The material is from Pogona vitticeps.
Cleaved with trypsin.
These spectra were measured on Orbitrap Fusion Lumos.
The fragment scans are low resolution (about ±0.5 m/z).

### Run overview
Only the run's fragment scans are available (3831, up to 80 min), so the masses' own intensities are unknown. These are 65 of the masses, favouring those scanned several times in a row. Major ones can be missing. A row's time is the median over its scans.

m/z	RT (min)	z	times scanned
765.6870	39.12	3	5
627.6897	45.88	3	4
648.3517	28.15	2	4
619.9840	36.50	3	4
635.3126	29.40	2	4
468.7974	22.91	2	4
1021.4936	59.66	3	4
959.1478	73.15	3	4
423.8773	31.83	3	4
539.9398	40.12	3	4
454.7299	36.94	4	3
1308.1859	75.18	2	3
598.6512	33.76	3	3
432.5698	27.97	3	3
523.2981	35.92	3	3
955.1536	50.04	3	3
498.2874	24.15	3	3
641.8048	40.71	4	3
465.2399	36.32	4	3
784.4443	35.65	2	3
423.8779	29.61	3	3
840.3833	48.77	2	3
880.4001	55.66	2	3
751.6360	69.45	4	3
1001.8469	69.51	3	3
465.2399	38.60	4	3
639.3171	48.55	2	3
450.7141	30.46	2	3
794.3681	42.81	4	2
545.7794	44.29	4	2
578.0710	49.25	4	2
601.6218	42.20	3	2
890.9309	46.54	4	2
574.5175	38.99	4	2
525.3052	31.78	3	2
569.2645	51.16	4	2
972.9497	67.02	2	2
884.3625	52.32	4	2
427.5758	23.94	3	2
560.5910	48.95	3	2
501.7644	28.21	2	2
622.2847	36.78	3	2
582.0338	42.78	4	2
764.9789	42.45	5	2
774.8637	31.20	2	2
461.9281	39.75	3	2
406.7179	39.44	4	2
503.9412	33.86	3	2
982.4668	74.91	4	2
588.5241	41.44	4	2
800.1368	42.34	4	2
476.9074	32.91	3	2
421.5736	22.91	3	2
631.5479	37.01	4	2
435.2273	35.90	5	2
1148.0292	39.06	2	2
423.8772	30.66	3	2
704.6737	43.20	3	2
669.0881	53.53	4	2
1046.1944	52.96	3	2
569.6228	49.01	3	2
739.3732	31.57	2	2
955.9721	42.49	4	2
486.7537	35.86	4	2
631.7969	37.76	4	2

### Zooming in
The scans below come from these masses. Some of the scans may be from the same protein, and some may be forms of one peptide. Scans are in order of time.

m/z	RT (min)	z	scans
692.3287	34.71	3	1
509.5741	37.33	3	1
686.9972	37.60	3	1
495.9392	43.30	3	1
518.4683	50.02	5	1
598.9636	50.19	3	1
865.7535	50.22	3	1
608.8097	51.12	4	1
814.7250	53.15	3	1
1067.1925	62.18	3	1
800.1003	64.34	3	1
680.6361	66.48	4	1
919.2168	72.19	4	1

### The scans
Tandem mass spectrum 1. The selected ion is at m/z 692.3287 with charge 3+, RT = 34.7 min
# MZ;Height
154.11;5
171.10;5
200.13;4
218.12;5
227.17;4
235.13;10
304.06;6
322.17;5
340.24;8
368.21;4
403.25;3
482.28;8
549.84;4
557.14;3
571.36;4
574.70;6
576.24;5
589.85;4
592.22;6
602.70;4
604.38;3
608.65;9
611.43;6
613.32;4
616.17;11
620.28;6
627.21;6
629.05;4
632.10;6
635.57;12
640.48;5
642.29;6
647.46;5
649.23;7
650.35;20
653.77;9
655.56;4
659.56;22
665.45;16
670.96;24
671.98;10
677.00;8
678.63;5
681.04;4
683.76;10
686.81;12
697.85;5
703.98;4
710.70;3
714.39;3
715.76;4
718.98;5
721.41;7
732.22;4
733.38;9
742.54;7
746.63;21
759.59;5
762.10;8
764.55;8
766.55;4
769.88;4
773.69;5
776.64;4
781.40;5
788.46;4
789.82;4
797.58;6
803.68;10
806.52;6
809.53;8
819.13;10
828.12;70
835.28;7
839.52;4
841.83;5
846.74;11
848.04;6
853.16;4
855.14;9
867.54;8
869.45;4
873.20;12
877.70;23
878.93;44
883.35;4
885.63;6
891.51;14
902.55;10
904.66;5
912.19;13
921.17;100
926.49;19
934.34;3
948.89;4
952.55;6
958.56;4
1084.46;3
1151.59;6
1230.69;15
What each peak is: y(8) = 891.51 | y(11) +PNK = 1230.69 | y(11)^2+ = 616.17 | y(13)^2+ +C(cam)T = 746.63 | y(14)^2+ +Y = 828.12 | y(15)^2+ +V = 877.70 | y(16)^2+ +S = 921.17 | b(2) +SM(ox) = 235.13 | b(3) +S = 322.17 | y(14)-H2O^2+ = 819.13 | y(16)-H2O^2+ = 912.19
Top hit: SM(ox)SVYC(cam)TPNKPSRTAMTK
Confidence: 90%
Source protein: Calcium-transporting ATPase (ATP2A2, A0ABM5F2E0)

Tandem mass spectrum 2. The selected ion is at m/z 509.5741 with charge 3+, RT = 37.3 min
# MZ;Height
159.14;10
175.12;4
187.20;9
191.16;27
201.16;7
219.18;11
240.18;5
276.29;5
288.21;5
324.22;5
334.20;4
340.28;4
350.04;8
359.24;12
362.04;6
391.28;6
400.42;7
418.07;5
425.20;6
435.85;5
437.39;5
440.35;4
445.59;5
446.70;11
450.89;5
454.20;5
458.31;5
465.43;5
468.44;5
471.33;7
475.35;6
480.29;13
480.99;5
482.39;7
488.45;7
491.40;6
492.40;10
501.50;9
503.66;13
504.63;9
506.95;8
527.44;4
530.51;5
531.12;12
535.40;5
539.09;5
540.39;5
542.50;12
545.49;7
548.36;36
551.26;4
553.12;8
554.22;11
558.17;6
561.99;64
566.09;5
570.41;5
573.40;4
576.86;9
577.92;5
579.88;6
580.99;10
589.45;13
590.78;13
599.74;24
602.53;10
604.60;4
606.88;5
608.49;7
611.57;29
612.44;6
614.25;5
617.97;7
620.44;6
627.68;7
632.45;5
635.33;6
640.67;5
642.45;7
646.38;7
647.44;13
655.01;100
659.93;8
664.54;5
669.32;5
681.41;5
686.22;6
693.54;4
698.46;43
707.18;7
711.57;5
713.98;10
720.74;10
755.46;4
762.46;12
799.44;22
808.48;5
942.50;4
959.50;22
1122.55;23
What each peak is: y(1) +R = 175.12 | y(3) +PS = 359.24 | y(6) +PNK = 698.46 | y(6)^2+ = 350.04 | y(7) +T = 799.44 | y(7)^2+ = 400.42 | y(8) +C(cam) = 959.50 | y(8)^2+ = 480.29 | y(9) +Y = 1122.55 | y(9)^2+ = 561.99 | y(10)^2+ +V = 611.57 | y(11)^2+ +S = 655.01 | y(12)^2+ +M = 720.74 | b(2) +SM = 219.18 | y(10)-H2O^2+ = 602.53 | a(2) = 191.16 | prec-H2O^3+ = 503.66
Top hit: SMSVYC(cam)TPNKPSR
Confidence: 99%
Source protein: Calcium-transporting ATPase (ATP2A2, A0ABM5F2E0)

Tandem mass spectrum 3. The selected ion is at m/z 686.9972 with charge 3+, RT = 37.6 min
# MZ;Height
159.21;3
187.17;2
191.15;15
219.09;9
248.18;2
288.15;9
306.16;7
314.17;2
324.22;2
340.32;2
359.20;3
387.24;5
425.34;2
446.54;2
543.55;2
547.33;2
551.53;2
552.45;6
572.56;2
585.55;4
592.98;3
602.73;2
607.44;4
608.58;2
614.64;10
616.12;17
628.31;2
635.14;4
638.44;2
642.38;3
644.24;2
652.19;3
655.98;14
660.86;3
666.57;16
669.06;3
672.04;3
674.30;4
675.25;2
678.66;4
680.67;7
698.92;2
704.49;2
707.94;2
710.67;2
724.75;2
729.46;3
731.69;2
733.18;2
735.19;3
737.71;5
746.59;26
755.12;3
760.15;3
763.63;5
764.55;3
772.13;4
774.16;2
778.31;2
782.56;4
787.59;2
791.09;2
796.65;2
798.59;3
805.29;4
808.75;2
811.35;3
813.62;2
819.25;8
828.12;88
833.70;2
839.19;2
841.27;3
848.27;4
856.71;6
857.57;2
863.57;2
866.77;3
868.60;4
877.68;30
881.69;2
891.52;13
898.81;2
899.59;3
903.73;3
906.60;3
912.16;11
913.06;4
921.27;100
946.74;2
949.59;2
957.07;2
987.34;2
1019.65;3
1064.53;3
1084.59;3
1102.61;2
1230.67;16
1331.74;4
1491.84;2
Compared with scan 1, this peptide measures about 15.99 Da lighter. Shared peaks include scan 1's y(8), y(11), y(11)^2+, y(13)^2+, y(14)^2+, y(15)^2+ and y(16)^2+. Moved by the same mass: scan 1's b(2) to 219.09, b(3) to 306.16.
What each peak is: y(8) = 891.52 | y(9) +K = 1019.65 | y(11) +PN = 1230.67 | y(11)^2+ = 616.12 | y(12) +T = 1331.74 | y(12)^2+ = 666.57 | y(13)^2+ +C(cam) = 746.59 | y(14)^2+ +Y = 828.12 | y(15)^2+ +V = 877.68 | y(16)^2+ +S = 921.27 | y(16)^3+ = 614.64 | b(2) +SM = 219.09 | b(3) +S = 306.16 | b(13)^2+ = 755.12 | b(16)^2+ +TAM = 906.60 | y(16)-H2O^2+ = 912.16 | b(3)-H2O = 288.15 | b(4)-H2O = 387.24 | b(7)-H2O = 811.35 | a(2) = 191.15
Top hit: SMSVYC(cam)TPNKPSRTAMTK
Confidence: 99%
Source protein: Calcium-transporting ATPase (ATP2A2, A0ABM5F2E0)

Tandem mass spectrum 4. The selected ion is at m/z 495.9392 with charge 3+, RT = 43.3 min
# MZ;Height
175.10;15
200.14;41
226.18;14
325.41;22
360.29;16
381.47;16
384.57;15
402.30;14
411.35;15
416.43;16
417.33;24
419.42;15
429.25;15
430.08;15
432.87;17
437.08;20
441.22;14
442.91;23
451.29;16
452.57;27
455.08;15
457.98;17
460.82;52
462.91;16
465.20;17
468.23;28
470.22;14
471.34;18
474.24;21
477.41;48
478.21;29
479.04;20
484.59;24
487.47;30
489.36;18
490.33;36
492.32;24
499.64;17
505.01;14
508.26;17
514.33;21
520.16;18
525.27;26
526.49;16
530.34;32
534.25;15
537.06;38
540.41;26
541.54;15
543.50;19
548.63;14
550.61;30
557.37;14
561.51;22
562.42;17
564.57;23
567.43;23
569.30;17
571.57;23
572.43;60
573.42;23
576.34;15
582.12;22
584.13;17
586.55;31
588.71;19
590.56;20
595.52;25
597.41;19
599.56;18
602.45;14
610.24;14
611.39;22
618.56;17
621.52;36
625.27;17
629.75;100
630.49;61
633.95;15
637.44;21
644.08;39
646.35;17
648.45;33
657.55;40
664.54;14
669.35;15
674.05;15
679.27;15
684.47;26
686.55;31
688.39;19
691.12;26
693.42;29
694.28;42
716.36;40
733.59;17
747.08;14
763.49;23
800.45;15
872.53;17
What each peak is: y(1) +R = 175.10 | y(3) +LE = 417.33 | y(4) +L = 530.34 | y(6) +SV = 716.36 | y(9)^2+ +GNK = 508.26 | y(10)^2+ +G = 537.06 | y(11)^2+ +A = 572.43 | y(12)^2+ +D = 629.75 | y(13)^2+ +L = 686.55 | b(9)^2+ = 429.25 | a(2) = 200.14 | prec-H2O^3+ = 490.33
Top hit: NLDAGGNKSVLLER
Confidence: 75%
Alternative assignments: something else - 25%
Source protein: Scaffold attachment factor B2-like isoform X1 (LOC110079238, A0ABM5EM94), if the peptide is right

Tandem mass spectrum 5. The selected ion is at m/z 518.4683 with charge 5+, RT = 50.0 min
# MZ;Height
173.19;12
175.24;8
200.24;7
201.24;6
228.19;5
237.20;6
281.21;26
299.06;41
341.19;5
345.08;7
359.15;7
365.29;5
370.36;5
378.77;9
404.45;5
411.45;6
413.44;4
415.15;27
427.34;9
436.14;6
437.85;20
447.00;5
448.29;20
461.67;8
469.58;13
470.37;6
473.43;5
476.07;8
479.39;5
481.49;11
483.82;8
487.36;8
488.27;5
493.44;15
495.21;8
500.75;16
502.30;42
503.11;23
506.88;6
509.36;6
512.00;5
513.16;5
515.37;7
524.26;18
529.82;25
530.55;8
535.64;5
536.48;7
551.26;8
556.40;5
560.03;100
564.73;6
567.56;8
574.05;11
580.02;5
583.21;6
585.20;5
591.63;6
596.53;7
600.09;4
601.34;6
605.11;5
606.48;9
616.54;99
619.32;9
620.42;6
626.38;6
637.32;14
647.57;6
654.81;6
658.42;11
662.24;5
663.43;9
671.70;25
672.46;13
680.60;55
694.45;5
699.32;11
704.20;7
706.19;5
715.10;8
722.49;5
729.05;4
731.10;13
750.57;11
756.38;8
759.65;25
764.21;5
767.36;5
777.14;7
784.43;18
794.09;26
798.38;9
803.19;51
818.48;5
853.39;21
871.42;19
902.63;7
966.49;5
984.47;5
What each peak is: y(1) +R = 175.24 | y(8)^2+ = 437.85 | y(9)^2+ +E = 502.30 | y(10)^2+ +D = 560.03 | y(11)^2+ +I = 616.54 | y(12)^2+ +Q = 680.60 | y(13)^2+ +T = 731.10 | y(14)^2+ +G = 759.65 | y(15)^2+ +S = 803.19 | b(2) +NL = 228.19 | b(3) +H = 365.29 | b(6) +QSG = 637.32 | b(7) +F = 784.43 | b(8) +S = 871.42 | b(9) +L = 984.47 | b(6)-H2O = 619.32 | b(8)-H2O = 853.39 | b(12)-H2O^2+ = 606.48 | a(2) = 200.24
Top hit: NLHQSGFSLSGTQIDEGIRSASKR
Confidence: 99%
Source protein: Dihydropyrimidinase-related protein 3 isoform X2 (DPYSL3, A0A6J0USN3)

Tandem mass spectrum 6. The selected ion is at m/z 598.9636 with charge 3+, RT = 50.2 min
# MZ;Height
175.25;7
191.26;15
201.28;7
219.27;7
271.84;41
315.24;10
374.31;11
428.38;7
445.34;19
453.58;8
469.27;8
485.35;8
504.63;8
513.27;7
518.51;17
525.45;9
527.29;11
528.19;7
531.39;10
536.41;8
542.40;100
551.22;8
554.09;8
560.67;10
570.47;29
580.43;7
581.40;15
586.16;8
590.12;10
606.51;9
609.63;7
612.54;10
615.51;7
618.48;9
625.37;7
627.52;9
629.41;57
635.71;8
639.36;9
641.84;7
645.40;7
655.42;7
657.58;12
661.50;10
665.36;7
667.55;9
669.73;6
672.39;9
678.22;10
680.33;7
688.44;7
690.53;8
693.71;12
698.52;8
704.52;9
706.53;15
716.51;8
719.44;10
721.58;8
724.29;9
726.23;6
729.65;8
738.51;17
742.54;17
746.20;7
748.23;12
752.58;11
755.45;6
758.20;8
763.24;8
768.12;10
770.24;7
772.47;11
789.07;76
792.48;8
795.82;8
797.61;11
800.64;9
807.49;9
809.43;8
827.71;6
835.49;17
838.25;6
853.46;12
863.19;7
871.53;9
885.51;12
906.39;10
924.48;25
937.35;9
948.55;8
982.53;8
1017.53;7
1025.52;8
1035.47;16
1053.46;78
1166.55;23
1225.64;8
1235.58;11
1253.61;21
What each peak is: y(1) +R = 175.25 | y(3) +AQ = 374.31 | y(4) +A = 445.34 | y(5) +P = 542.40 | y(5)^2+ = 271.84 | y(6) +S = 629.41 | y(6)^2+ = 315.24 | y(7) +L = 742.54 | y(8) +E = 871.53 | y(14)^2+ = 789.07 | b(2) +AF = 219.27 | b(7) = 809.43 | b(8) +D = 924.48 | b(9) +E = 1053.46 | b(9)^2+ = 527.29 | b(10) +L = 1166.55 | b(11) +S = 1253.61 | b(11)^2+ = 627.52 | b(6)-NH3 = 645.40 | b(7)-NH3 = 792.48 | b(9)-H2O = 1035.47 | b(9)-H2O^2+ = 518.51 | b(11)-H2O^2+ = 618.48 | a(2) = 191.26 | y(8)-H2O or y(15)-H2O^2+ = 853.46
Top hit: AFTGREFDELSPAAQR
Confidence: 99%
Source protein: Calcium-transporting ATPase (ATP2A2, A0ABM5F2E0)

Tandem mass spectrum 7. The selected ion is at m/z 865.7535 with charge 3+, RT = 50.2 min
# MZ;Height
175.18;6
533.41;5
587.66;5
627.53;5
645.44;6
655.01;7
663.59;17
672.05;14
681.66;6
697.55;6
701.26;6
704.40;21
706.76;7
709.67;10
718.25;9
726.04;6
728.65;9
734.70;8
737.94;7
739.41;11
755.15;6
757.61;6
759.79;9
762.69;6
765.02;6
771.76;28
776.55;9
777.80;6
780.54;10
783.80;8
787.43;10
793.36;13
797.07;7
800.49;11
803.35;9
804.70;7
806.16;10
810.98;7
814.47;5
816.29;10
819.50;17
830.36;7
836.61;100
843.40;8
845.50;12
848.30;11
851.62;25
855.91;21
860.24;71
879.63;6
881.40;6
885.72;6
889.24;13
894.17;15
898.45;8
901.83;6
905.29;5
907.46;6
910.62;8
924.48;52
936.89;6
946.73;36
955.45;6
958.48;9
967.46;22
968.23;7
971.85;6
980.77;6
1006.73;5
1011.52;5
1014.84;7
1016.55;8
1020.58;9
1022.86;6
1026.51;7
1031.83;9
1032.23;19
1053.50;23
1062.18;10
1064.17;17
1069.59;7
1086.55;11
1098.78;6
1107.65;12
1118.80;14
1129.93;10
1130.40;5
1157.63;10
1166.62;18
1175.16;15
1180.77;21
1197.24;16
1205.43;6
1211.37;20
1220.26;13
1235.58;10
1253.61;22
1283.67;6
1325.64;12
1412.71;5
Relative to scan 6, the neutral mass is about 800.37 Da heavier. Recurring here: that scan's b(8), b(9), b(10), b(11), b(11)^2+ and y(1). Shifted by that mass, divided by the ion's charge: that scan's y(5)^2+ to 672.05 (y(12)^2+ here).
What each peak is: y(1) +R = 175.18 | y(6) = 704.40 | y(7) +D = 819.50 | y(12)^2+ = 672.05 | y(15)^2+ +ELS = 836.61 | y(16)^2+ +D = 894.17 | y(17)^2+ +F = 967.46 | y(18)^2+ +E = 1032.23 | y(21)^3+ +TGR = 793.36 | b(5) = 533.41 | b(8) +EFD = 924.48 | b(9) +E = 1053.50 | b(10) +L = 1166.62 | b(11) +S = 1253.61 | b(11)^2+ = 627.53 | b(15)^2+ = 810.98 | b(16)^2+ +R = 889.24 | b(17)^2+ +D = 946.73 | b(19)^2+ +AC(cam) = 1062.18 | b(20)^2+ +L = 1118.80 | b(22)^2+ +NA = 1211.37 | y(9)-NH3 = 1086.55 | y(10)-NH3 = 1157.63 | y(12)-NH3 = 1325.64 | y(13)-NH3 = 1412.71 | b(8)-NH3 = 907.46 | b(11)-H2O = 1235.58 | b(14)-H2O^2+ = 737.94 | y(8)-NH3 or y(17)-H2O^2+ = 958.48 | prec-H2O^3+ = 860.24
Top hit: AFTGREFDELSPAAQRDAC(cam)LNAR
Confidence: 99%
Source protein: Calcium-transporting ATPase (ATP2A2, A0ABM5F2E0)

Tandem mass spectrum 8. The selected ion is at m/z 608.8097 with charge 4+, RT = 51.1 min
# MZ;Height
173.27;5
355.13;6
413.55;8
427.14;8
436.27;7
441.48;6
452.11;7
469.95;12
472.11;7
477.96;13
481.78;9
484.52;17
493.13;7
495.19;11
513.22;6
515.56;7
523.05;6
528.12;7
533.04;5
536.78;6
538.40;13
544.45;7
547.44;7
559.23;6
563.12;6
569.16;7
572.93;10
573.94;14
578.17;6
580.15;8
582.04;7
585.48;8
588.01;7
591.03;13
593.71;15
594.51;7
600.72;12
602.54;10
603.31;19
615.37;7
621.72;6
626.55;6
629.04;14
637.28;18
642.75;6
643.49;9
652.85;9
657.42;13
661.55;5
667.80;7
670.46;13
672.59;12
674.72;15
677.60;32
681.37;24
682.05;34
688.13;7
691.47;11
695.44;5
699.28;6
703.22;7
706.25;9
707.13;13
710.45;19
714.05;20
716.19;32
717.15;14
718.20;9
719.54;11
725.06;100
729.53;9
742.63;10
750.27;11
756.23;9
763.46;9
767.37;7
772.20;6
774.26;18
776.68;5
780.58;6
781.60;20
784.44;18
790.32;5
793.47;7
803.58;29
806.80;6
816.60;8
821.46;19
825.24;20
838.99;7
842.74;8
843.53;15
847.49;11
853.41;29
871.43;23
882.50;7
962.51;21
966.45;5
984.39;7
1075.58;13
Against scan 5, this peptide measures about 156.10 Da lighter. Recurring here: that scan's b(6), b(7), b(8) and b(9). Shifted by that mass, divided by the ion's charge: scan 5's y(10)^2+ to 481.78 (y(9)^2+ here), y(11)^2+ to 538.40 (y(10)^2+ here), y(12)^2+ to 602.54 (y(11)^2+ here), y(13)^2+ to 652.85 (y(12)^2+ here), y(15)^2+ to 725.06 (y(14)^2+ here).
What each peak is: y(6) = 661.55 | y(8) +EG = 847.49 | y(9) +D = 962.51 | y(9)^2+ = 481.78 | y(10) +I = 1075.58 | y(10)^2+ = 538.40 | y(11)^2+ +Q = 602.54 | y(12)^2+ +T = 652.85 | y(14)^2+ +SG = 725.06 | y(15)^2+ +L = 781.60 | y(16)^2+ +S = 825.24 | b(5) = 580.15 | b(6) +G = 637.28 | b(7) +F = 784.44 | b(8) +S = 871.43 | b(9) +L = 984.39 | b(12)^2+ +SGT = 615.37 | b(15)^2+ +QID = 793.47 | b(8)-H2O = 853.41 | b(9)-H2O = 966.45 | b(13)-H2O^2+ = 670.46 | y(13)^2+ or b(19)^3+ = 681.37
Top hit: NLHQSGFSLSGTQIDEGIRSASK
Confidence: 99%
Source protein: Dihydropyrimidinase-related protein 3 isoform X2 (DPYSL3, A0A6J0USN3)

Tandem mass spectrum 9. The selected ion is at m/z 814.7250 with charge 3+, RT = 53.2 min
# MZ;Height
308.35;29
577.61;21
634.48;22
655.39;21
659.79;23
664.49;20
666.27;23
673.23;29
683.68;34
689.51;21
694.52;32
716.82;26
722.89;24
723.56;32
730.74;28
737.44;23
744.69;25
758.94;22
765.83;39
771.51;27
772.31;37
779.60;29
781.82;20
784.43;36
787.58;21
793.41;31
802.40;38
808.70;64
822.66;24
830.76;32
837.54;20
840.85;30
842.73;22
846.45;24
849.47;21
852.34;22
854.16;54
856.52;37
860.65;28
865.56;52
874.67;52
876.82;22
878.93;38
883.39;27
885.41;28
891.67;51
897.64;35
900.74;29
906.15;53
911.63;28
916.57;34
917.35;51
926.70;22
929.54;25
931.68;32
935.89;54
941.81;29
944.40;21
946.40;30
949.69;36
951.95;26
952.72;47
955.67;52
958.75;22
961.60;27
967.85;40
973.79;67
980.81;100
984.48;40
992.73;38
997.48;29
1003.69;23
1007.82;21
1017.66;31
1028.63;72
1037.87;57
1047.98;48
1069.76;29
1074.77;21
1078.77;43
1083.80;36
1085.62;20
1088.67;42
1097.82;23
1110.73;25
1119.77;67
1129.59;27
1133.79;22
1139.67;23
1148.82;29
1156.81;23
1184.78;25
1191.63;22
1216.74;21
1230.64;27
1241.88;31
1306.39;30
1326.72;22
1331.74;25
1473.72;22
What each peak is: y(7) = 689.51 | y(10) +KGG = 931.68 | y(11) +P = 1028.63 | y(12) +T = 1129.59 | y(13) +T = 1230.64 | y(14) +T = 1331.74 | y(14)^2+ = 666.27 | y(15)^2+ +L = 722.89 | y(17)^2+ +FD = 854.16 | y(19)^2+ +PV = 951.95 | y(20)^2+ +G = 980.81 | y(21)^2+ +D = 1037.87 | y(22)^2+ +Y = 1119.77 | b(8) = 883.39 | prec-H2O^3+ = 808.70
Top hit: GM(ox)YDGPVFDLTTTPKGGTPAGSTR
Confidence: 99%
Source protein: Dihydropyrimidinase-related protein 3 isoform X2 (DPYSL3, A0A6J0USN3)

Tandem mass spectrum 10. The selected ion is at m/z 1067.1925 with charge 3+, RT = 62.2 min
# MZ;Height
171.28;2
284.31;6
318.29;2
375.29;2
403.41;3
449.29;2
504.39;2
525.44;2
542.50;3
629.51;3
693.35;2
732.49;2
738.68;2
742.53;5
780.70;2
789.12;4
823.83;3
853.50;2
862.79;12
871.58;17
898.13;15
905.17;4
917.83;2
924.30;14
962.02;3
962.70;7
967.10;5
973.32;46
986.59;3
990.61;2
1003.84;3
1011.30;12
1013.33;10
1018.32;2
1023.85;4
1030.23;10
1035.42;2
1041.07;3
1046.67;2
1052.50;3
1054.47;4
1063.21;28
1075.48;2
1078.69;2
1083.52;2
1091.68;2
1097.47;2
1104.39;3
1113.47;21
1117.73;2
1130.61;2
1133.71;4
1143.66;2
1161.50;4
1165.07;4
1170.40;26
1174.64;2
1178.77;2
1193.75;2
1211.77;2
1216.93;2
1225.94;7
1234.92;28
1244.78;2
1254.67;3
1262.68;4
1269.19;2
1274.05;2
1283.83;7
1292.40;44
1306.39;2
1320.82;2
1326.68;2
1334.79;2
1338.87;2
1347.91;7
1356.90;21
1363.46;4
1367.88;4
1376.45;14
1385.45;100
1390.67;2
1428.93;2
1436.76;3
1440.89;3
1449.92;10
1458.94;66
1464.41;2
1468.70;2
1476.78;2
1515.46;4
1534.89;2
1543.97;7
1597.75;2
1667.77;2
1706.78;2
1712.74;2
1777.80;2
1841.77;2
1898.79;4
Relative to scan 6, the neutral mass is about 1404.69 Da heavier. Shared peaks include scan 6's y(5), y(6), y(7), y(8) and y(14)^2+.
What each peak is: y(5) = 542.50 | y(6) +S = 629.51 | y(7) +L = 742.53 | y(8) +E = 871.58 | y(9) +D = 986.59 | y(10) +F = 1133.71 | y(11) +E = 1262.68 | y(14)^2+ +TGR = 789.12 | y(16)^2+ +AF = 898.13 | y(17)^2+ +K = 962.02 | y(19)^2+ +TT = 1063.21 | y(21)^2+ +DV = 1170.40 | y(22)^2+ +E = 1234.92 | y(23)^2+ +D = 1292.40 | y(24)^2+ +E = 1356.90 | y(25)^2+ +G = 1385.45 | y(26)^2+ +F = 1458.94 | y(27)^2+ +I = 1515.46 | y(28)^2+ +G = 1543.97 | b(2) +IG = 171.28 | b(3) +I = 284.31 | b(14) = 1476.78 | b(21)^2+ = 1165.07 | y(15)^2+ or b(16)^2+ = 862.79 | y(25)-H2O^2+ or y(25)-NH3^2+ = 1376.45
Top hit: IGIFGEDEDVTTKAFTGREFDELSPAAQR
Confidence: 99%
Source protein: Calcium-transporting ATPase (ATP2A2, A0ABM5F2E0)

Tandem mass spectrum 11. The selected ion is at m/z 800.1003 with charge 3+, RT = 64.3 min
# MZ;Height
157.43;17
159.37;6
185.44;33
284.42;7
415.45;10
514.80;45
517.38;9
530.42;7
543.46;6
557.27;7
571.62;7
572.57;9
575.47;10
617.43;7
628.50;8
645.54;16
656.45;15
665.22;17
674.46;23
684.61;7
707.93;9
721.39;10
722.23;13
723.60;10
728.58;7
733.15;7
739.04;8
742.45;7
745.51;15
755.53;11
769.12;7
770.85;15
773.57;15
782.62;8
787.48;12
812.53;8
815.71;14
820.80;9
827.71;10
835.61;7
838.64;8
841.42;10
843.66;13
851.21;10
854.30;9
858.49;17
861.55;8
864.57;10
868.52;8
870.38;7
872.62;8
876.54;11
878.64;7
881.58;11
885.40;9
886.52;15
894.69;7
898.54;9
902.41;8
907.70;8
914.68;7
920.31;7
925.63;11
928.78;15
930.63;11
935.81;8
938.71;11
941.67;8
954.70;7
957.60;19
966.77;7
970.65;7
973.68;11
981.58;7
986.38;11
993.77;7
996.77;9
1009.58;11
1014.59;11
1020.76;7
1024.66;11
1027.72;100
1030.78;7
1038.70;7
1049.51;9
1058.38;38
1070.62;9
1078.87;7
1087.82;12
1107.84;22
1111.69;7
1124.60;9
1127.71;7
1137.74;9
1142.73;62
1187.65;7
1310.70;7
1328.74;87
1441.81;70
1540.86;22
What each peak is: y(5) = 517.38 | y(6) +K = 645.54 | y(8) +AV = 815.71 | y(9) +D = 930.63 | y(10) +P = 1027.72 | y(11) +D = 1142.73 | y(12) +W = 1328.74 | y(12)^2+ = 665.22 | y(13) +I = 1441.81 | y(13)^2+ = 721.39 | y(14) +V = 1540.86 | y(14)^2+ = 770.85 | y(15)^2+ +L = 827.71 | y(16)^2+ +D = 885.40 | y(17)^2+ +S = 928.78 | y(18)^2+ +D = 986.38 | y(20)^2+ +GS = 1058.38 | y(21)^2+ +V = 1107.84 | y(21)^3+ = 739.04 | b(2) +IA = 185.44 | b(3) +V = 284.42 | b(6) +GSD = 543.46 | b(8) +SD = 745.51 | b(9) +L = 858.49 | b(10) +V = 957.60 | b(11) +I = 1070.62 | b(18)^2+ = 941.67 | y(6)-NH3 = 628.50 | y(19)-H2O^2+ = 1020.76 | b(17)-H2O^2+ = 868.52 | b(20)-H2O^2+ = 1038.70 | Imm-W = 159.37
Top hit: IAVGSDSDLVIWDPDAVKIVSAK
Confidence: 99%
Source protein: Dihydropyrimidinase-related protein 3 isoform X2 (DPYSL3, A0A6J0USN3)

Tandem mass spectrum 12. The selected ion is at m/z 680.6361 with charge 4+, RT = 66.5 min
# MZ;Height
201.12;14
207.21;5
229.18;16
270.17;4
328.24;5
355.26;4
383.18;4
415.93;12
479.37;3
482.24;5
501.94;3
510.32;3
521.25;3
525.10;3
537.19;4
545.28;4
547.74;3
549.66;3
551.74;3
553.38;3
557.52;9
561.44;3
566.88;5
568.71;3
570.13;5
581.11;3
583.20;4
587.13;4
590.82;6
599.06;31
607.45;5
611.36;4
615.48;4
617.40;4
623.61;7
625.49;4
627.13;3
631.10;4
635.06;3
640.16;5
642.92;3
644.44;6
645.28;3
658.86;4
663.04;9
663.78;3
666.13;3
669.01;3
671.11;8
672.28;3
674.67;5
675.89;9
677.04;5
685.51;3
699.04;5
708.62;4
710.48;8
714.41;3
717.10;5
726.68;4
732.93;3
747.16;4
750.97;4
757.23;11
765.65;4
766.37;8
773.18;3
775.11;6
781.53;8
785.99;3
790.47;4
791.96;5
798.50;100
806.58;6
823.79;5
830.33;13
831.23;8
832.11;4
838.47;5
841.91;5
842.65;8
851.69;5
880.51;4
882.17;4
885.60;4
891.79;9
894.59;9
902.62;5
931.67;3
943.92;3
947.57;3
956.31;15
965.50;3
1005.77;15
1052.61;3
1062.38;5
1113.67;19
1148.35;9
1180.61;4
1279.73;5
What each peak is: y(5) = 561.44 | y(7) +IR = 830.33 | y(7)^2+ = 415.93 | y(10) +PAD = 1113.67 | y(10)^2+ = 557.52 | y(14)^2+ = 757.23 | y(17)^2+ +VAV = 891.79 | y(18)^2+ +E = 956.31 | y(19)^2+ +V = 1005.77 | y(22)^2+ +GDI = 1148.35 | y(23)^3+ +P = 798.50 | b(2) +DI = 229.18 | b(3) +V = 328.24 | b(5) +PG = 482.24 | b(7) +DI = 710.48 | a(2) = 201.12 | a(8) = 781.53 | y(7) isotope = 831.23
Top hit: DIVPGDIVEVAVGDKVPADIRITSIK
Confidence: 99%
Source protein: Calcium-transporting ATPase (ATP2A2, A0ABM5F2E0)

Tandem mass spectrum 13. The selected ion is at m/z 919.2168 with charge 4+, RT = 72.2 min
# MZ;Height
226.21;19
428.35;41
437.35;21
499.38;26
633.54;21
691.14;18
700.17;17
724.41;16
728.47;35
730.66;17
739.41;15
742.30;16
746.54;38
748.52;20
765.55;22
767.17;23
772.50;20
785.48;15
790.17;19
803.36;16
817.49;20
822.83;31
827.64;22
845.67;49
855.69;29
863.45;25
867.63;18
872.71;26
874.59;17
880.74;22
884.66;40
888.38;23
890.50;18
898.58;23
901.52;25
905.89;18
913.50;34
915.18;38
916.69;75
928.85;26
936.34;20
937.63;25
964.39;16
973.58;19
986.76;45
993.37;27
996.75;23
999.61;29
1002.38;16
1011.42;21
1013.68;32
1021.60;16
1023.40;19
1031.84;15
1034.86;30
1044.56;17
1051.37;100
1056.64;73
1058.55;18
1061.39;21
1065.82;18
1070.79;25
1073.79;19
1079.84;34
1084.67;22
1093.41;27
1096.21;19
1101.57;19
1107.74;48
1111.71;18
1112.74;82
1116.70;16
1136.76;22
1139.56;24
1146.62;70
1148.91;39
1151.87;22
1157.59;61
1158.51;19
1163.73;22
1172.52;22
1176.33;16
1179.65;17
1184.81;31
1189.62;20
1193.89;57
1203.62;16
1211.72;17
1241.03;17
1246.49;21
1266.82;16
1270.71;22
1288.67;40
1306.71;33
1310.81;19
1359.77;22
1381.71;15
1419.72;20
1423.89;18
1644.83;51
What each peak is: y(4) = 428.35 | y(5) +A = 499.38 | y(7) +ND = 728.47 | y(8) +V = 827.64 | y(9) +G = 884.66 | y(10) +D = 999.61 | y(11) +G = 1056.64 | y(12) +T = 1157.59 | y(13) +M = 1288.67 | y(14) +A = 1359.77 | b(7) = 765.55 | b(12) = 1381.71 | b(15)^2+ +LQS = 855.69 | b(17)^2+ +FD = 986.76 | b(18)^2+ +E = 1051.37 | b(19)^2+ +I = 1107.74 | b(21)^2+ +TA = 1193.89 | y(13)-H2O = 1270.71 | b(21)-H2O^2+ = 1184.81 | y(12) isotope = 1158.51
Top hit: VEPSHKSKIVEFLQSFDEITAMTGDGVNDAPALK
Confidence: 99%
Source protein: Calcium-transporting ATPase (ATP2A2, A0ABM5F2E0)

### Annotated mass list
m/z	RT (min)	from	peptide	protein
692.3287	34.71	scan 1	SM(ox)SVYC(cam)TPNKPSRTAMTK	ATP2A2
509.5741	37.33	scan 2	SMSVYC(cam)TPNKPSR	ATP2A2
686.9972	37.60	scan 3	SMSVYC(cam)TPNKPSRTAMTK	ATP2A2
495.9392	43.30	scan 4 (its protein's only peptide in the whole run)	NLDAGGNKSVLLER (uncertain)	Scaffold attachment factor B2-like isoform X1 (A0ABM5EM94), if the peptide is right (rests on one peptide)
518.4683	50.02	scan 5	NLHQSGFSLSGTQIDEGIRSASKR	DPYSL3
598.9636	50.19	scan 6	AFTGREFDELSPAAQR	ATP2A2
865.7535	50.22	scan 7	AFTGREFDELSPAAQRDAC(cam)LNAR	ATP2A2
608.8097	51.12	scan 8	NLHQSGFSLSGTQIDEGIRSASK	DPYSL3
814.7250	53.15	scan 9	GM(ox)YDGPVFDLTTTPKGGTPAGSTR	DPYSL3
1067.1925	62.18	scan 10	IGIFGEDEDVTTKAFTGREFDELSPAAQR	ATP2A2
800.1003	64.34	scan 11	IAVGSDSDLVIWDPDAVKIVSAK	DPYSL3
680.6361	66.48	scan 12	DIVPGDIVEVAVGDKVPADIRITSIK	ATP2A2
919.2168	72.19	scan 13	VEPSHKSKIVEFLQSFDEITAMTGDGVNDAPALK	ATP2A2

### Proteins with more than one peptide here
- Scans 1, 2, 3, 6, 7, 10, 12 and 13: 7 peptides of Calcium-transporting ATPase (ATP2A2, A0ABM5F2E0). These scans cover residues 144-169, 493-510, 638-673 and 678-711 of its 1042 residues.
- Scans 5, 8, 9 and 11: 4 peptides of Dihydropyrimidinase-related protein 3 isoform X2 (DPYSL3, A0A6J0USN3). These scans cover residues 403-425, 499-522 and 534-557 of its 572 residues.